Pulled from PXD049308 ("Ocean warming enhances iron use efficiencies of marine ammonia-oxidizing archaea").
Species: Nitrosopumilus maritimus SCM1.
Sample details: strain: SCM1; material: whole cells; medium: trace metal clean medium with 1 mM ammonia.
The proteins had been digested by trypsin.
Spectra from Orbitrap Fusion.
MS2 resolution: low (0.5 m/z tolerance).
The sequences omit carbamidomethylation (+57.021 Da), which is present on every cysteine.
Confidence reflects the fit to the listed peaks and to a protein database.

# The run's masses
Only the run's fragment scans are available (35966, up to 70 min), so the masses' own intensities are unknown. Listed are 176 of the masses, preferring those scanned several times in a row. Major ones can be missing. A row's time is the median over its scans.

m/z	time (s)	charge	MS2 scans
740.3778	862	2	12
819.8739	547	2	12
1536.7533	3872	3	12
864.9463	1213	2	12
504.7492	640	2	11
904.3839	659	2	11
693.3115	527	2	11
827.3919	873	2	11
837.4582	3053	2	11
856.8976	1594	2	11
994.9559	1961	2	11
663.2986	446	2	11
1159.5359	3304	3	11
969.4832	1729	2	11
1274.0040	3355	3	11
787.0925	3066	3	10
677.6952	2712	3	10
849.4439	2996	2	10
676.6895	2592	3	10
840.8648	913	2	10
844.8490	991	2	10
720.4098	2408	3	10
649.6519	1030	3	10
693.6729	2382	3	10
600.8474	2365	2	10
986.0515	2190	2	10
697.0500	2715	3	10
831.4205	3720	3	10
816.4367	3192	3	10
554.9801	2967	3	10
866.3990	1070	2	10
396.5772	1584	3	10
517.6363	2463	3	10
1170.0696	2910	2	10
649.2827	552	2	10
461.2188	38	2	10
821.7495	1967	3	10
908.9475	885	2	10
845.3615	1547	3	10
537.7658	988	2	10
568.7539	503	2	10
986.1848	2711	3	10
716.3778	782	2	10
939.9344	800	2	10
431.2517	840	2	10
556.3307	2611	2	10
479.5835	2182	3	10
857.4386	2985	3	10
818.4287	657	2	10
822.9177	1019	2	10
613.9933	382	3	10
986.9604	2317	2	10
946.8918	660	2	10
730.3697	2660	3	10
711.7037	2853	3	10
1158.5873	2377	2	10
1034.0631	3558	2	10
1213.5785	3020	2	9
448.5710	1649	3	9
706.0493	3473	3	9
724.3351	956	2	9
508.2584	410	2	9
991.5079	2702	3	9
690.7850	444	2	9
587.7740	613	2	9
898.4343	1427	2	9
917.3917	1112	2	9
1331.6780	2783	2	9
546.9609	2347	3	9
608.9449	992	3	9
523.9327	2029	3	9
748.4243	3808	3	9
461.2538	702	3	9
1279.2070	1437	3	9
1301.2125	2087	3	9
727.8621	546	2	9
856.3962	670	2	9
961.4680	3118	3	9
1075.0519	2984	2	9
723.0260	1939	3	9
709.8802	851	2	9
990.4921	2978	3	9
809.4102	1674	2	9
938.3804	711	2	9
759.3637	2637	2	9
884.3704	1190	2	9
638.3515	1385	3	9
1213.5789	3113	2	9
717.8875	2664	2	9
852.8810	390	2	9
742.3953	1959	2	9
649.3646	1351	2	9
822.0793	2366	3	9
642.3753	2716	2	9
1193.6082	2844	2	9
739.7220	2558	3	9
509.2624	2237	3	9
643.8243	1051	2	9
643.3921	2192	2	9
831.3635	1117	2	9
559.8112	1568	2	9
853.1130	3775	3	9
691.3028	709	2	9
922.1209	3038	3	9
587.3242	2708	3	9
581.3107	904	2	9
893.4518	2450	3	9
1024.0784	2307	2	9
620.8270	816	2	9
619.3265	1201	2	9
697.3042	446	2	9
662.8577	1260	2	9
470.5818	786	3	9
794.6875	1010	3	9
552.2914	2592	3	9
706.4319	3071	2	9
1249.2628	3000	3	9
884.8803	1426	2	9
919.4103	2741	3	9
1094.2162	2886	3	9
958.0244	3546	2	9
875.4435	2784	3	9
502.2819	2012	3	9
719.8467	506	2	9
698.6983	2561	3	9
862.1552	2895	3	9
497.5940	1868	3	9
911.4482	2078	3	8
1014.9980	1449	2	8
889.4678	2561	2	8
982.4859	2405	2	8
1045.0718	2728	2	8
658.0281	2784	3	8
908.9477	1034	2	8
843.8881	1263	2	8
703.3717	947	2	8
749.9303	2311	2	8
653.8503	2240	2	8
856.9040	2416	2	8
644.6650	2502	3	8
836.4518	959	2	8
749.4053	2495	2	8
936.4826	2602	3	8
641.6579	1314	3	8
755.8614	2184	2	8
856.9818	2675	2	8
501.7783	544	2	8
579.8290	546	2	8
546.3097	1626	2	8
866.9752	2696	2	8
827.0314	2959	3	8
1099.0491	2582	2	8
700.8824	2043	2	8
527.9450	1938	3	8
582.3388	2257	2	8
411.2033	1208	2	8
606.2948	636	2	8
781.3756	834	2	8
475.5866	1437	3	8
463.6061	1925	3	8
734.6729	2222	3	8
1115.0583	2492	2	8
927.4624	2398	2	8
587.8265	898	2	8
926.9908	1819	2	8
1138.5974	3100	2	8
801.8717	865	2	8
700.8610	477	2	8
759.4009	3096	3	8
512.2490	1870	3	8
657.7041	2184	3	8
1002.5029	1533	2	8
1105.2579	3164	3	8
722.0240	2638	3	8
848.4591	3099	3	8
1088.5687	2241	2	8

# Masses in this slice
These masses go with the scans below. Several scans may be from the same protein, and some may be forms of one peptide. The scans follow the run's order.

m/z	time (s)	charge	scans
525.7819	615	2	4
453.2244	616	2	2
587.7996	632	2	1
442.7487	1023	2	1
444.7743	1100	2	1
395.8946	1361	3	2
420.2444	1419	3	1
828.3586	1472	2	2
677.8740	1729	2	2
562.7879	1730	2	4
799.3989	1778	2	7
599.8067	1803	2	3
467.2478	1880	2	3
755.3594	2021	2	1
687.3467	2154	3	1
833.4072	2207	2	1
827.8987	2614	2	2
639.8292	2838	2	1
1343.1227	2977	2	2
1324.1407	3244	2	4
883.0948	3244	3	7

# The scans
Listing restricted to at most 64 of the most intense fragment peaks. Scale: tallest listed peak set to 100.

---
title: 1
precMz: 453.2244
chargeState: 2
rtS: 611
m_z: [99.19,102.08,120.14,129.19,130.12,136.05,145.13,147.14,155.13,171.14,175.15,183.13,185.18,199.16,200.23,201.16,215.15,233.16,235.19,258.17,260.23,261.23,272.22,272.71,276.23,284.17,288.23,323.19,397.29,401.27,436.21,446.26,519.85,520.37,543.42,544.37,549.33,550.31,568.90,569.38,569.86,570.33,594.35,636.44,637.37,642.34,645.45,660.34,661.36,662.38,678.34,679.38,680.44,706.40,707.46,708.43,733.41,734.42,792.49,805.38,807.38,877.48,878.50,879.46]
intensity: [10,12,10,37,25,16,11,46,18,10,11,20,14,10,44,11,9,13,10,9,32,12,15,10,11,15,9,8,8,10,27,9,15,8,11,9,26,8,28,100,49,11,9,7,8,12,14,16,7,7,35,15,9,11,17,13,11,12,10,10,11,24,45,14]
ID: NLELCEK
How sure: 0.99
Assigned peaks: 129.19: y1-18; 147.14: y1; 200.23: a2; 258.17: y2-18; 276.23: y2; 436.21: y3; 549.33: y4; 550.31: y4 M+1; 660.34: y5-18; 678.34: y5; 679.38: y5 M+1

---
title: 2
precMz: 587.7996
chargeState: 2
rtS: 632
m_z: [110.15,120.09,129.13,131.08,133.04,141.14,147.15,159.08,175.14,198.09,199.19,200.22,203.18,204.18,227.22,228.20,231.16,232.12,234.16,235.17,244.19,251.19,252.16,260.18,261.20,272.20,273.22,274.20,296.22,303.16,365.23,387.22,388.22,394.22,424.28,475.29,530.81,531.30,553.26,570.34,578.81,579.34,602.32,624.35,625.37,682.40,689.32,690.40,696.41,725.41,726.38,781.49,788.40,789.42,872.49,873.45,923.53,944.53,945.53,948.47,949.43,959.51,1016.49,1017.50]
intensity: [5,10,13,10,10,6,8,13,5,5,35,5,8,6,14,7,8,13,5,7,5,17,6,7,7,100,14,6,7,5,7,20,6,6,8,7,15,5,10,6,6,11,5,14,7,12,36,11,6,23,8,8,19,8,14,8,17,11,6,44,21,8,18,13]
ID: IICVSTNDPR
How sure: 0.99
Assigned peaks: 175.14: y1; 199.19: a2; 227.22: b2; 272.20: y2; 387.22: y3 or b3; 531.30: y9(2+); 578.81: p-18(2+); 602.32: y5; 689.32: y6; 690.40: y6 M+1; 788.40: y7 or b7; 948.47: y8; 949.43: y8 M+1

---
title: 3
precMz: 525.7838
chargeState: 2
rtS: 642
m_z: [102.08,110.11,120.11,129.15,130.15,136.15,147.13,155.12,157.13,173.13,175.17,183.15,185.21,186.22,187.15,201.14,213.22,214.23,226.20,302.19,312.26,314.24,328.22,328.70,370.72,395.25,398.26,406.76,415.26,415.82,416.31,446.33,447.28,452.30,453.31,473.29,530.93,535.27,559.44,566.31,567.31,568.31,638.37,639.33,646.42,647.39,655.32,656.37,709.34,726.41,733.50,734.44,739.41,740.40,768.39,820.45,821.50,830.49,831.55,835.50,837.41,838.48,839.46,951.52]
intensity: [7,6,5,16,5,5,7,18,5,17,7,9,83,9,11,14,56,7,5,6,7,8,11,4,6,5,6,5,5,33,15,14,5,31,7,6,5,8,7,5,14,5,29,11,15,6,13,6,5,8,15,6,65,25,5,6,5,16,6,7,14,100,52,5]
ID: VIVTADGGYR
How sure: 0.99
Assigned peaks: 136.15: immonium Y; 157.13: y1-18; 175.17: y1; 185.21: a2; 213.22: b2; 312.26: b3; 452.30: y4; 453.31: y4 M+1; 567.31: y5; 568.31: y5 M+1; 638.37: y6; 639.33: y6 M+1; 739.41: y7; 740.40: y7 M+1; 820.45: y8-18; 838.48: y8; 839.46: y8 M+1; 951.52: y9

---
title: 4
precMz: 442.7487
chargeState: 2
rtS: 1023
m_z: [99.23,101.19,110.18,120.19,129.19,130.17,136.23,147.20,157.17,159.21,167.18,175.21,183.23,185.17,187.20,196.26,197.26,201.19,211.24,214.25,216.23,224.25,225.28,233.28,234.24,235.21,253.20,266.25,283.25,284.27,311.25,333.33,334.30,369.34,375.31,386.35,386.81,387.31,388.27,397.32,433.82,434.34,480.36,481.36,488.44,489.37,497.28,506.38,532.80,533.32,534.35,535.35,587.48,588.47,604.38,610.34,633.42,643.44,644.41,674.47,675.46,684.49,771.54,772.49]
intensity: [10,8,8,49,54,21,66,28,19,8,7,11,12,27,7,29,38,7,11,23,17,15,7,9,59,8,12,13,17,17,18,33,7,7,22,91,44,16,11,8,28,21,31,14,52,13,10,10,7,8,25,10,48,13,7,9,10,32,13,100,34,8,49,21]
ID: QIYFVSK
How sure: 0.99
Assigned peaks: 101.19: a1; 120.19: immonium F; 129.19: y1-18; 136.23: immonium Y; 147.20: y1; 214.25: a2; 216.23: y2-18; 224.25: b2-18; 234.24: y2; 333.33: y3; 433.82: p-18(2+); 480.36: y4; 534.35: b4-18; 633.42: b5-18; 643.44: y5; 644.41: y5 M+1

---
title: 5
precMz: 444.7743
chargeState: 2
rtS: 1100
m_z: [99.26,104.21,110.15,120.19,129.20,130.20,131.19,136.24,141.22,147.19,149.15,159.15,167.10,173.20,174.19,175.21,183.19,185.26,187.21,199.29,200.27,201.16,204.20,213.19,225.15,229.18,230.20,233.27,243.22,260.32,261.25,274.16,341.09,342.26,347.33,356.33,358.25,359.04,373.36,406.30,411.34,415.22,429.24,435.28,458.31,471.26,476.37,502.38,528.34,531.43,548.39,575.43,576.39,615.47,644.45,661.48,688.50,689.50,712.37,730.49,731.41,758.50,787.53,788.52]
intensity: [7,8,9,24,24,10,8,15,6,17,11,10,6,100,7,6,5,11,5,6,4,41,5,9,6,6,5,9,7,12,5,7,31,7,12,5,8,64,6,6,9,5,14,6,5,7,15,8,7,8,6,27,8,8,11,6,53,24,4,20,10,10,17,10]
ID: SIIVESIK
How sure: 0.99
Assigned peaks: 129.20: y1-18; 147.19: y1; 173.20: a2; 183.19: b2-18; 201.16: b2; 243.22: y2-17; 260.32: y2; 347.33: y3; 458.31: y4-18; 476.37: y4; 575.43: y5; 576.39: y5 M+1; 688.50: y6; 689.50: y6 M+1

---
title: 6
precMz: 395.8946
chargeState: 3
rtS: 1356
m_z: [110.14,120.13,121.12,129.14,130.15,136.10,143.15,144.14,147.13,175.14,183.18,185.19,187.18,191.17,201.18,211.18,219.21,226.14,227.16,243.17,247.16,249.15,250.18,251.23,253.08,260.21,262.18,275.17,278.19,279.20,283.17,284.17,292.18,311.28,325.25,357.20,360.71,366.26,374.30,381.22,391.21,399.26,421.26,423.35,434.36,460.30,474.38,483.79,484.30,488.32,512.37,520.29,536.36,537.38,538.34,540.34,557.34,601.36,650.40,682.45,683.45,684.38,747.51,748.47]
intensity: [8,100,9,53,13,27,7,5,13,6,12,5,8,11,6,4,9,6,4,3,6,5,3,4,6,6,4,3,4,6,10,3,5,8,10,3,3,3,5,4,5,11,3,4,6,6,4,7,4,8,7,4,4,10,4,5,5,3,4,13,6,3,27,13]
ID: FYKPINYLK
How sure: 0.99
Assigned peaks: 120.13: immonium F; 129.14: y1-18; 136.10: immonium Y; 147.13: y1; 283.17: a2; 311.28: b2; 325.25: b5(2+); 423.35: y3; 536.36: b4; 537.38: y4; 538.34: y4 M+1; 650.40: y5; 747.51: y6; 748.47: y6 M+1

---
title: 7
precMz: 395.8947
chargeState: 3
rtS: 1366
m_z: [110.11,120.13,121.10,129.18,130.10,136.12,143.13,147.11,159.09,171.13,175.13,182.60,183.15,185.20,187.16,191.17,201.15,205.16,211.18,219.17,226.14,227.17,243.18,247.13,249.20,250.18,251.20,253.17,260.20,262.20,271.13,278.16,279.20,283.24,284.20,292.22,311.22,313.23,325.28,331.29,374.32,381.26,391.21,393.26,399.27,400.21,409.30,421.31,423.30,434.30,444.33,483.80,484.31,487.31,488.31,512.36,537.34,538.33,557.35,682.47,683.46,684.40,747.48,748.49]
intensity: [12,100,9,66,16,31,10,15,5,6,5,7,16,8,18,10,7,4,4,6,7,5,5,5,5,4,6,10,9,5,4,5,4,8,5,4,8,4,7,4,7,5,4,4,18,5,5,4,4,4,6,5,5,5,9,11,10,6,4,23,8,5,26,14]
The same precursor as scan 6 and at about the same time. Recurring here: that scan's b2, y1, y3, y4 and y6.
ID: FYKPINYLK
How sure: 0.99
Assigned peaks: 120.13: immonium F; 129.18: y1-18; 136.12: immonium Y; 147.11: y1; 243.18: y2-17; 260.20: y2; 283.24: a2; 311.22: b2; 423.30: y3; 537.34: y4; 747.48: y6; 748.49: y6 M+1

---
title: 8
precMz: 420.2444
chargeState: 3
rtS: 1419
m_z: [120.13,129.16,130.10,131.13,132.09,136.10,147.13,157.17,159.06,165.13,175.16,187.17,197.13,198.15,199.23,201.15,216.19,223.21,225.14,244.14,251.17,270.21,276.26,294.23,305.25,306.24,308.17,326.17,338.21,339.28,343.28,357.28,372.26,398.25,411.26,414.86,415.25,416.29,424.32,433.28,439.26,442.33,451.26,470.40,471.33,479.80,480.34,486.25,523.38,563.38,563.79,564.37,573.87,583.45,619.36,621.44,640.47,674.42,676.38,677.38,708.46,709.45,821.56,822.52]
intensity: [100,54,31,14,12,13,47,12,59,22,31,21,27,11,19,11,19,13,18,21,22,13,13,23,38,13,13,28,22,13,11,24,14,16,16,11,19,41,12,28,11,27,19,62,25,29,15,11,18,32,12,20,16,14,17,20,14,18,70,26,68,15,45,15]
ID: KVEILGWQSAK
How sure: 0.99
Assigned peaks: 129.16: y1-18; 147.13: y1; 159.06: immonium W; 201.15: y2-17; 305.25: y3; 357.28: b3; 415.25: y4-18; 416.29: y4-17; 433.28: y4; 442.33: a4; 470.40: b4; 471.33: b4 M+1; 583.45: b5; 619.36: y5; 640.47: b6; 676.38: y6; 677.38: y6 M+1

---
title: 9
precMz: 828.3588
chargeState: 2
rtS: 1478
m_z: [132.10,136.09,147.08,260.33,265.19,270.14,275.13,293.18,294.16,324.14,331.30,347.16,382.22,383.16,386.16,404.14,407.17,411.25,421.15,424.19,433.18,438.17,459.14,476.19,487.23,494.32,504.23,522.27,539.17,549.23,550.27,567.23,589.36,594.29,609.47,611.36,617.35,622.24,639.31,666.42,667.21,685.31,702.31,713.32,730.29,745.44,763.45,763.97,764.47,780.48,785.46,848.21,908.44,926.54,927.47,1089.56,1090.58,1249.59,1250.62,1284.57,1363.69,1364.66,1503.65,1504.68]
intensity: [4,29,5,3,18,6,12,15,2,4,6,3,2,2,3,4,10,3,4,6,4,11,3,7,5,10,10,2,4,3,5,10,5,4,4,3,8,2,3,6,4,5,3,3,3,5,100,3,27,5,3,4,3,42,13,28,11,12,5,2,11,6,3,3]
ID: YENCYYPGDYALK
How sure: 0.99
Assigned peaks: 147.08: y1; 260.33: y2; 265.19: a2; 275.13: b2-18; 293.18: b2; 331.30: y3; 382.22: y7(2+); 407.17: b3; 494.32: y4; 539.17: a4; 549.23: b4-18; 550.27: b4-17; 567.23: b4; 609.47: y5; 666.42: y6; 702.31: a5; 713.32: b5-17; 730.29: b5; 745.44: y7-18; 763.45: y7; 908.44: y8-18; 926.54: y8; 927.47: y8 M+1; 1089.56: y9; 1090.58: y9 M+1; 1249.59: y10; 1250.62: y10 M+1; 1363.69: y11; 1364.66: y11 M+1

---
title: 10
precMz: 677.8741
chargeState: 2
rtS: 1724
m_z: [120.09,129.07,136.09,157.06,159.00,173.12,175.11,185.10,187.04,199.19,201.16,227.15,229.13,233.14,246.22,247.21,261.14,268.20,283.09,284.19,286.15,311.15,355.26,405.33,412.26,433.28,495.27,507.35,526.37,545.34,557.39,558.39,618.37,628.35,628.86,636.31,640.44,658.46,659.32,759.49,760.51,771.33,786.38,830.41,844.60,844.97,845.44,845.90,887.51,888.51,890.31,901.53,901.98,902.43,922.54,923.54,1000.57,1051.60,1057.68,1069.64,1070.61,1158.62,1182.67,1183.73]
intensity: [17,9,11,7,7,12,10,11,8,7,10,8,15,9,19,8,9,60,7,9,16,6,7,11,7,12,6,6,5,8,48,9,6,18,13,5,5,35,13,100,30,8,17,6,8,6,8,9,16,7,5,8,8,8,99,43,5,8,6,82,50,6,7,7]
ID: ATIFYTTPTALR
How sure: 0.95
Assigned peaks: 120.09: immonium F; 136.09: immonium Y; 157.06: y1-18; 173.12: b2; 175.11: y1; 268.20: b3-18; 286.15: b3; 405.33: a4; 433.28: b4; 526.37: y9-18(2+); 557.39: y5; 558.39: y5 M+1; 640.44: y6-18; 658.46: y6; 659.32: y6 M+1; 759.49: y7; 760.51: y7 M+1; 922.54: y8; 923.54: y8 M+1; 1051.60: y9-18; 1069.64: y9; 1070.61: y9 M+1; 1182.67: y10

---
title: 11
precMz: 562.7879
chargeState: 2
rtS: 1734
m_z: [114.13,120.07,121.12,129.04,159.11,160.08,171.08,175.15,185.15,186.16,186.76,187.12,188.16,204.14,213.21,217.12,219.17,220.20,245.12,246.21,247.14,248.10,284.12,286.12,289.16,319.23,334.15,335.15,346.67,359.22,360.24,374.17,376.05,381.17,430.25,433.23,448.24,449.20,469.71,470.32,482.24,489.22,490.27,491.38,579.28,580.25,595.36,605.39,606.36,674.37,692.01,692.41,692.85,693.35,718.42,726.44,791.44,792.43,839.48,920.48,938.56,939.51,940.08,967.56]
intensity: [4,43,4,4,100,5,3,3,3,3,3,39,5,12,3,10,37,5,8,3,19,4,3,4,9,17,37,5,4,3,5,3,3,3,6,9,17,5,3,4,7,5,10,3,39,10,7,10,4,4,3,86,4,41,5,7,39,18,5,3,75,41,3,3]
ID: SVFVIMEDGK
How sure: 0.99
Assigned peaks: 120.07: immonium F; 129.04: y1-18; 159.11: a2; 187.12: b2; 204.14: y2; 319.23: y3; 334.15: b3; 346.67: y6(2+); 430.25: y4-18; 433.23: b4; 448.24: y4; 449.20: y4 M+1; 579.28: y5; 580.25: y5 M+1; 674.37: y6-18; 692.41: y6; 791.44: y7; 792.43: y7 M+1; 920.48: y8-18; 938.56: y8; 939.51: y8 M+1

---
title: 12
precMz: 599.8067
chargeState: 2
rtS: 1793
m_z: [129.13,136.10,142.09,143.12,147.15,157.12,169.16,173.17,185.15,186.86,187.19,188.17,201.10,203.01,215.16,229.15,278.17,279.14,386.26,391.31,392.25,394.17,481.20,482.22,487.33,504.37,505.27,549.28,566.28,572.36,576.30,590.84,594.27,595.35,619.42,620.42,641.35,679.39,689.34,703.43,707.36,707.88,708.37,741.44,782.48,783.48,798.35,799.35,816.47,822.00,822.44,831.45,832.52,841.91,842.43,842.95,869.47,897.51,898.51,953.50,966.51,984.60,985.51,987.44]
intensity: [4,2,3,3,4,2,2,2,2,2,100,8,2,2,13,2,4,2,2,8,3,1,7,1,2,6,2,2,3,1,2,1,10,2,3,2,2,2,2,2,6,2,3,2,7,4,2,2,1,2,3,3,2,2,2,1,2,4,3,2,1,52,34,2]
ID: TISDYDILMK
How sure: 0.99
Assigned peaks: 129.13: y1-18; 136.10: immonium Y; 147.15: y1; 187.19: a2; 215.16: b2; 278.17: y2; 391.31: y3; 392.25: y3 M+1; 504.37: y4; 505.27: y4 M+1; 619.42: y5; 782.48: y6; 783.48: y6 M+1; 897.51: y7; 898.51: y7 M+1; 984.60: y8; 985.51: y8 M+1

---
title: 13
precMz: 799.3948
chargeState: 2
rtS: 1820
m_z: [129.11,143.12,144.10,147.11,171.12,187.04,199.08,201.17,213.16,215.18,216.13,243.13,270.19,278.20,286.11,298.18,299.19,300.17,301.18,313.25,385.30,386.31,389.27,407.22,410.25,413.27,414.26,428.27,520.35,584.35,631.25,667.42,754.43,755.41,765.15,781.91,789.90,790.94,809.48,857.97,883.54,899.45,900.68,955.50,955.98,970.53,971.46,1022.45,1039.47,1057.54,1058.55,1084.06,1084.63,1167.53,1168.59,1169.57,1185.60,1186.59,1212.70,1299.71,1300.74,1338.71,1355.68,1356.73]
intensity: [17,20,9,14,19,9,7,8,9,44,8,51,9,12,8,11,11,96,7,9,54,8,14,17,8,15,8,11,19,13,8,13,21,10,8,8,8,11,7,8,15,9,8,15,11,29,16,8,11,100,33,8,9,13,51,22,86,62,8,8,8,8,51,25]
ID: IEGIQSSESFIEMK
How sure: 0.99
Assigned peaks: 129.11: y1-18; 147.11: y1; 215.18: a2; 243.13: b2; 278.20: y2; 300.17: b3; 385.30: a4; 389.27: y3-18; 407.22: y3; 413.27: b4; 520.35: y4; 584.35: y10-18(2+); 667.42: y5; 754.43: y6; 755.41: y6 M+1; 883.54: y7; 970.53: y8; 971.46: y8 M+1; 1039.47: y9-18; 1057.54: y9; 1058.55: y9 M+1; 1167.53: y10-18; 1168.59: y10-17; 1169.57: y10-17 M+1; 1185.60: y10; 1186.59: y10 M+1; 1338.71: y12-17; 1355.68: y12; 1356.73: y12 M+1

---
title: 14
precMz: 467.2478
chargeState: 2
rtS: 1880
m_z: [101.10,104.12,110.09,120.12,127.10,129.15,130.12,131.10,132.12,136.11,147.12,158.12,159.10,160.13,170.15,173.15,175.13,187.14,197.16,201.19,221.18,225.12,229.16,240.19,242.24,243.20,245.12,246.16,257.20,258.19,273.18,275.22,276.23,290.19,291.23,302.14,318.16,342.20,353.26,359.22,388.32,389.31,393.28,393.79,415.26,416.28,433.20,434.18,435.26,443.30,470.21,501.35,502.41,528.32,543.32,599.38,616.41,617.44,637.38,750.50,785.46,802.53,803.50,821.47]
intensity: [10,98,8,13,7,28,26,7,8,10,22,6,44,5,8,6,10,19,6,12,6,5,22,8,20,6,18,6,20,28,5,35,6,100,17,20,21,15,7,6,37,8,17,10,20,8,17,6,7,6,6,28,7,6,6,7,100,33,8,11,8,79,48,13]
ID: MWDILQK
How sure: 0.99
Assigned peaks: 129.15: y1-18; 147.12: y1; 159.10: immonium W; 257.20: y2-18; 258.19: y2-17; 275.22: y2; 290.19: a2; 318.16: b2; 388.32: y3; 389.31: y3 M+1; 415.26: b3-18; 433.20: b3; 434.18: b3 M+1; 501.35: y4; 502.41: y4 M+1; 528.32: b4-18; 599.38: y5-17; 616.41: y5; 617.44: y5 M+1; 785.46: y6-17; 802.53: y6; 803.50: y6 M+1

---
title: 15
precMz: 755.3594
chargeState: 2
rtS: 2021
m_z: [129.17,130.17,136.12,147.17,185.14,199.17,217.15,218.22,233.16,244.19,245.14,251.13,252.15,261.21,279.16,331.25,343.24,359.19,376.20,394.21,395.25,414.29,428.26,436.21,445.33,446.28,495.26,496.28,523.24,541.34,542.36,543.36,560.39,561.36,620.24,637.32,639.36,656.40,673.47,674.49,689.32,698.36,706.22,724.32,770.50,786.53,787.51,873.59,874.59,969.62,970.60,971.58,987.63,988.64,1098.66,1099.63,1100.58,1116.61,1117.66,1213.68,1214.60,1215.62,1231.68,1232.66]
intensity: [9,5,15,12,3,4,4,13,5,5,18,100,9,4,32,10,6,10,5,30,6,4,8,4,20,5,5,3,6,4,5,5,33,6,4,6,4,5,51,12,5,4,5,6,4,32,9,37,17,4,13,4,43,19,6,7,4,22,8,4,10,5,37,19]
ID: DYDENSLLDNLAK
How sure: 0.99
Assigned peaks: 129.17: y1-18; 136.12: immonium Y; 147.17: y1; 218.22: y2; 251.13: a2; 261.21: b2-18; 279.16: b2; 331.25: y3; 376.20: b3-18; 394.21: b3; 395.25: b3 M+1; 445.33: y4; 446.28: y4 M+1; 495.26: a4; 523.24: b4; 542.36: y5-18; 543.36: y5-17; 560.39: y5; 561.36: y5 M+1; 620.24: b5-17; 637.32: b5; 656.40: y6-17; 673.47: y6; 674.49: y6 M+1; 706.22: b6-18; 724.32: b6; 786.53: y7; 787.51: y7 M+1; 873.59: y8; 874.59: y8 M+1; 969.62: y9-18; 970.60: y9-17; 971.58: y9-17 M+1; 987.63: y9; 988.64: y9 M+1; 1098.66: y10-18; 1099.63: y10-17; 1100.58: y10-17 M+1; 1116.61: y10; 1117.66: y10 M+1; 1213.68: y11-18; 1214.60: y11-17; 1215.62: y11-17 M+1; 1231.68: y11; 1232.66: y11 M+1

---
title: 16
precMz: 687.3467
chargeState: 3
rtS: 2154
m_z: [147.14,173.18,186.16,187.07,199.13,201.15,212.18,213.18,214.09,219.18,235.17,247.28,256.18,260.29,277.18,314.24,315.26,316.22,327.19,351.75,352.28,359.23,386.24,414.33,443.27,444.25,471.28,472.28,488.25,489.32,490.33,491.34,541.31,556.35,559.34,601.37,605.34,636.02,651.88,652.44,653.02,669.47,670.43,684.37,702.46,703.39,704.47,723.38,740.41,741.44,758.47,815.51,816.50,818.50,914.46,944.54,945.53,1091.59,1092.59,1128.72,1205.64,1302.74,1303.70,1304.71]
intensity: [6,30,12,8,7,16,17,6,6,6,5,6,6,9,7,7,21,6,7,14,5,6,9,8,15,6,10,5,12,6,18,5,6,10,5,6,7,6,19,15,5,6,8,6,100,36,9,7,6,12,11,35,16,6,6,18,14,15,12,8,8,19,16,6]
ID: SLNVGDTAPNFELPDTELK
How sure: 0.99
Assigned peaks: 147.14: y1; 173.18: a2; 201.15: b2; 260.29: y2; 315.26: b3; 351.75: y6(2+); 386.24: a4; 414.33: b4; 443.27: a5; 471.28: b5; 490.33: y4; 491.34: y4 M+1; 605.34: y5; 651.88: y11(2+); 669.47: b7-18; 670.43: b7-17; 684.37: y6-18; 702.46: y6; 703.39: y6 M+1; 740.41: b8-18; 741.44: b8-17; 758.47: b8; 815.51: y7; 816.50: y7 M+1; 944.54: y8; 945.53: y8 M+1; 1091.59: y9; 1092.59: y9 M+1; 1205.64: y10; 1302.74: y11; 1303.70: y11 M+1

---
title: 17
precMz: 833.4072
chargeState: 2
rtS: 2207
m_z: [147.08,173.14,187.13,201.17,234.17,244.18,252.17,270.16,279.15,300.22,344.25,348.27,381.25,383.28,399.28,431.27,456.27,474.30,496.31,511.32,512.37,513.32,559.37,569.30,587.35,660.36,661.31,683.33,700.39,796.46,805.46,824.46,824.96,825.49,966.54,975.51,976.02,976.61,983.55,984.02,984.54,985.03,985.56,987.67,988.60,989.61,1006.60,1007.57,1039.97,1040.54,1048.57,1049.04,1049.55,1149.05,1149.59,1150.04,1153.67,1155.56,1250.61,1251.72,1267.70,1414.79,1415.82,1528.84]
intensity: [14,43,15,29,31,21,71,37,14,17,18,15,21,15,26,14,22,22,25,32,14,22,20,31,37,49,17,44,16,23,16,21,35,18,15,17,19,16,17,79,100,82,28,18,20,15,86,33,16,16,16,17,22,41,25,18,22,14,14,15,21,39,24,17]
ID: HNFNFPLLGDYNSK
How sure: 0.99
Assigned peaks: 147.08: y1; 234.17: y2; 252.17: b2; 348.27: y3; 381.25: b3-18; 399.28: b3; 496.31: b4-17; 511.32: y4; 512.37: y4 M+1; 513.32: b4; 660.36: b5; 661.31: b5 M+1; 683.33: y6; 796.46: y7; 824.46: p-18(2+); 966.54: b8-17; 983.55: b8; 988.60: y9-18; 989.61: y9-18 M+1; 1006.60: y9; 1007.57: y9 M+1; 1040.54: b9; 1153.67: y10; 1155.56: b10; 1267.70: y11; 1414.79: y12; 1415.82: y12 M+1; 1528.84: y13

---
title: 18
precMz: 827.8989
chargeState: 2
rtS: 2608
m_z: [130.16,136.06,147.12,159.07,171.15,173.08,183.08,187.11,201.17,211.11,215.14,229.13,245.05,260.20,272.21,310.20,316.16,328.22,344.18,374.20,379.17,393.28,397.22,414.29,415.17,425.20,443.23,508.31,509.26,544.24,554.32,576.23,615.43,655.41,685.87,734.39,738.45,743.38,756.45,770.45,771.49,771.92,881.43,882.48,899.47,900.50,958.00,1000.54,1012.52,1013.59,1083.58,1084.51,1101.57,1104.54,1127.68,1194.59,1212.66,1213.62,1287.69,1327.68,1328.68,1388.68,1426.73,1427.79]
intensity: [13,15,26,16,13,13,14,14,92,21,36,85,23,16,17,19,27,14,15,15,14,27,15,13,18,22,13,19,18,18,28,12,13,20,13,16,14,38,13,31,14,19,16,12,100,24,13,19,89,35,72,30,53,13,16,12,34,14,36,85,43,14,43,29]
ID: EVVDEAIEDFDFVK
How sure: 0.99
Assigned peaks: 130.16: y1-17; 147.12: y1; 201.17: a2; 211.11: b2-18; 229.13: b2; 310.20: b3-18; 328.22: b3; 393.28: y3; 415.17: a4; 425.20: b4-18; 443.23: b4; 508.31: y4; 544.24: a5; 554.32: b5-18; 615.43: a6; 655.41: y5; 738.45: b7-18; 756.45: b7; 770.45: y6; 771.49: y6 M+1; 881.43: y7-18; 899.47: y7; 900.50: y7 M+1; 1000.54: b9; 1012.52: y8; 1013.59: y8 M+1; 1083.58: y9; 1084.51: y9 M+1; 1194.59: y10-18; 1212.66: y10; 1213.62: y10 M+1; 1327.68: y11; 1328.68: y11 M+1; 1426.73: y12; 1427.79: y12 M+1

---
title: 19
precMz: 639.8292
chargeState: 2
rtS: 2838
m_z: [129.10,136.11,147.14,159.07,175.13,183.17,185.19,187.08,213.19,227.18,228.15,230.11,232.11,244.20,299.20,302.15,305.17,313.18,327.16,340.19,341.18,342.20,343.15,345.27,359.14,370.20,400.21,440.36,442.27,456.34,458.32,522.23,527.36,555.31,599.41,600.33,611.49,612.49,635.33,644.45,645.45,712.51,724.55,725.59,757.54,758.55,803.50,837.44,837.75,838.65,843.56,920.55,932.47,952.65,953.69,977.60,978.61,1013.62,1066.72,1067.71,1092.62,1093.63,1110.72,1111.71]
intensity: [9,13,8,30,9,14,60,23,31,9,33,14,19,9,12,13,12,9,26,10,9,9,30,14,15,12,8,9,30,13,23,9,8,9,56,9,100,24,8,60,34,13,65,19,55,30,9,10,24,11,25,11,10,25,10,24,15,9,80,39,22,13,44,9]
ID: DADGYLWLLGR
How sure: 0.99
Assigned peaks: 136.11: immonium Y; 175.13: y1; 187.08: b2; 232.11: y2; 302.15: b3; 327.16: y3-18; 345.27: y3; 359.14: b4; 440.36: y4-18; 458.32: y4; 522.23: b5; 635.33: b6; 644.45: y5; 757.54: y6; 758.55: y6 M+1; 920.55: y7; 977.60: y8; 978.61: y8 M+1; 1092.62: y9; 1093.63: y9 M+1

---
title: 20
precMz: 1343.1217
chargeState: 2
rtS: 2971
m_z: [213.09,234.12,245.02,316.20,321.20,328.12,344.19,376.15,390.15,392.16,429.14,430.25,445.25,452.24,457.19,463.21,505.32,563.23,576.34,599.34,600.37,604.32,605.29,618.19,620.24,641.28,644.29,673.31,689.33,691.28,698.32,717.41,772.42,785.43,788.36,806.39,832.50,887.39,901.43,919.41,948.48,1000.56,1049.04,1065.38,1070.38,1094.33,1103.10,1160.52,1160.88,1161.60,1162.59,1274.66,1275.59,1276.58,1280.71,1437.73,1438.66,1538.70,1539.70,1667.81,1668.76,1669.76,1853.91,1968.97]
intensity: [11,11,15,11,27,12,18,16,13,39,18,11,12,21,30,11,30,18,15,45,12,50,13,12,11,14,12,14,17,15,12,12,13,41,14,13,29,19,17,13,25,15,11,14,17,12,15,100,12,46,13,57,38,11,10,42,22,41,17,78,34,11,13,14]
ID: IVDEFLDSVETYNPDYSVFMSSK
How sure: 0.99
Assigned peaks: 213.09: b2; 234.12: y2; 321.20: y3; 328.12: b3; 452.24: y4; 457.19: b4; 576.34: a5; 599.34: y5; 600.37: y5 M+1; 604.32: b5; 605.29: b5 M+1; 689.33: a6; 698.32: y6; 717.41: b6; 785.43: y7; 832.50: b7; 901.43: b8-18; 919.41: b8; 948.48: y8; 1000.56: b9-18; 1160.52: y10; 1274.66: y11; 1275.59: y11 M+1; 1437.73: y12; 1438.66: y12 M+1; 1538.70: y13; 1539.70: y13 M+1; 1667.81: y14; 1668.76: y14 M+1; 1853.91: y16; 1968.97: y17

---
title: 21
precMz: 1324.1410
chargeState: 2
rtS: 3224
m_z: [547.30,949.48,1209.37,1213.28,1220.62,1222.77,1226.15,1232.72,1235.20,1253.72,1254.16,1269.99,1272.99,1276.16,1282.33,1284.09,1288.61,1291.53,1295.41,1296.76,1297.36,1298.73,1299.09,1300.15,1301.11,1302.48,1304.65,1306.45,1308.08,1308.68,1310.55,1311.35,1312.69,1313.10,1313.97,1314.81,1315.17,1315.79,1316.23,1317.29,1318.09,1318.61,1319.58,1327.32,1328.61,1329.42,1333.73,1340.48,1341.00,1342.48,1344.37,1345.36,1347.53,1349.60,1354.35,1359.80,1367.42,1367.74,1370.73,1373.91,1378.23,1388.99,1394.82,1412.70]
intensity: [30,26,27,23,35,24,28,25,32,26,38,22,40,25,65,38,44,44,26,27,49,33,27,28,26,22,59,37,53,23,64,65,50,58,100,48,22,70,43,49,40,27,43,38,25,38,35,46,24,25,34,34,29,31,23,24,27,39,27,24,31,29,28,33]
ID: DSWQEIADTGAQIVAISNDGPFANK
How sure: 0.60
Assigned peaks: 949.48: y9; 1232.72: y12; 1302.48: b12; 1328.61: y13-17

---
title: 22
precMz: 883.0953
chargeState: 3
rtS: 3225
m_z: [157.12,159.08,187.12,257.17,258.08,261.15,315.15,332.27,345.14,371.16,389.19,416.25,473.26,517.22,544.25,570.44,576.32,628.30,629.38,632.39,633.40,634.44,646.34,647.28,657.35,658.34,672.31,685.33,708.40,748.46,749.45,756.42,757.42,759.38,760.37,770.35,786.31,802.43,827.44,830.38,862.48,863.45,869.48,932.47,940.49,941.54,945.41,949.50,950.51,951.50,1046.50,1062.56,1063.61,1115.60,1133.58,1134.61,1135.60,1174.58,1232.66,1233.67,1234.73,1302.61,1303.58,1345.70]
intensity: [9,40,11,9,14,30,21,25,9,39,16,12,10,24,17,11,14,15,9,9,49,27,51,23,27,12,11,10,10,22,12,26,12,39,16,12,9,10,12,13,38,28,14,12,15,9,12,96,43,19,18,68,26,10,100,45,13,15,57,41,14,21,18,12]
ID: DSWQEIADTGAQIVAISNDGPFANK
How sure: 0.99
Assigned peaks: 159.08: immonium W; 261.15: y2; 332.27: y3; 371.16: b3-18; 389.19: b3; 517.22: b4; 576.32: y5; 628.30: b5-18; 633.40: y6; 646.34: b5; 647.28: b5 M+1; 708.40: b13(2+); 748.46: y7; 749.45: y7 M+1; 759.38: b6; 760.37: b6 M+1; 802.43: a7; 830.38: b7; 862.48: y8; 932.47: y9-17; 945.41: b8; 949.50: y9; 1046.50: b9; 1062.56: y10; 1063.61: y10 M+1; 1115.60: y11-18; 1133.58: y11; 1134.61: y11 M+1; 1174.58: b11; 1232.66: y12; 1233.67: y12 M+1; 1302.61: b12; 1303.58: b12 M+1; 1345.70: y13

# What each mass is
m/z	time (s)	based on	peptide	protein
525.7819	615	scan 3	VIVTADGGYR	Acetate--CoA ligase (A9A4A8)
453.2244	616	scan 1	NLELCEK	Oxidoreductase domain protein (A9A1U6)
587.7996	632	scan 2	IICVSTNDPR	ppa
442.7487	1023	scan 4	QIYFVSK	Acetate--CoA ligase (A9A4A8)
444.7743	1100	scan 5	SIIVESIK	ppa
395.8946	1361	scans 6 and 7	FYKPINYLK	Oxidoreductase domain protein (A9A1U6)
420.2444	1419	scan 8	KVEILGWQSAK	ppa
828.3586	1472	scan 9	YENCYYPGDYALK	Acetate--CoA ligase (A9A4A8)
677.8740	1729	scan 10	ATIFYTTPTALR	Acetate--CoA ligase (A9A4A8)
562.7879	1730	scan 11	SVFVIMEDGK	Alkyl hydroperoxide reductase/ Thiol specific antioxidant/ Mal allergen (A9A343)
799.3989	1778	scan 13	IEGIQSSESFIEMK	Transcriptional regulator, AsnC family (A9A605)
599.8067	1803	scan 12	TISDYDILMK	Alkyl hydroperoxide reductase/ Thiol specific antioxidant/ Mal allergen (A9A343)
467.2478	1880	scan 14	MWDILQK	Acetate--CoA ligase (A9A4A8)
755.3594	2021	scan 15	DYDENSLLDNLAK	Uroporphyrinogen III synthase HEM4 (A9A1A3)
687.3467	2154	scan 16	SLNVGDTAPNFELPDTELK	Alkyl hydroperoxide reductase/ Thiol specific antioxidant/ Mal allergen (A9A343)
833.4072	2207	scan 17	HNFNFPLLGDYNSK	Alkyl hydroperoxide reductase/ Thiol specific antioxidant/ Mal allergen (A9A343)
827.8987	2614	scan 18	EVVDEAIEDFDFVK	Acetate--CoA ligase (A9A4A8)
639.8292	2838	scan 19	DADGYLWLLGR	Acetate--CoA ligase (A9A4A8)
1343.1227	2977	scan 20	IVDEFLDSVETYNPDYSVFMSSK	Uroporphyrinogen III synthase HEM4 (A9A1A3)
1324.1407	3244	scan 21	DSWQEIADTGAQIVAISNDGPFANK (uncertain)	Alkyl hydroperoxide reductase/ Thiol specific antioxidant/ Mal allergen (A9A343), if the peptide is right
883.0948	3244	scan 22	DSWQEIADTGAQIVAISNDGPFANK	Alkyl hydroperoxide reductase/ Thiol specific antioxidant/ Mal allergen (A9A343)

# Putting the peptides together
- Scans 1, 6 and 7: 2 peptides of Oxidoreductase domain protein (Nmar_0171, A9A1U6). These scans cover residues 111-119 and 292-298 of its 305 residues.
- Scans 2, 5 and 8: 3 peptides of Inorganic pyrophosphatase (ppa, A9A5R6). These scans cover residues 108-117, 149-159 and 163-170 of its 179 residues.
- Scans 3, 4, 9, 10, 14, 18 and 19: 7 peptides of Acetate--CoA ligase (Nmar_0701, A9A4A8). These scans cover residues 166-175, 184-197, 323-329, 332-343, 475-498 and 579-585 of its 638 residues.
- Scans 11, 12, 16, 17 and 22: 5 peptides of Alkyl hydroperoxide reductase/ Thiol specific antioxidant/ Mal allergen (Nmar_0275, A9A343). These scans cover residues 2-20, 54-78, 84-107 and 121-130 of its 154 residues. Scan 21 may belong here too.
- Scans 15 and 20: 2 peptides of Uroporphyrinogen III synthase HEM4 (Nmar_0493, A9A1A3). These scans cover residues 45-67 and 212-224 of its 267 residues.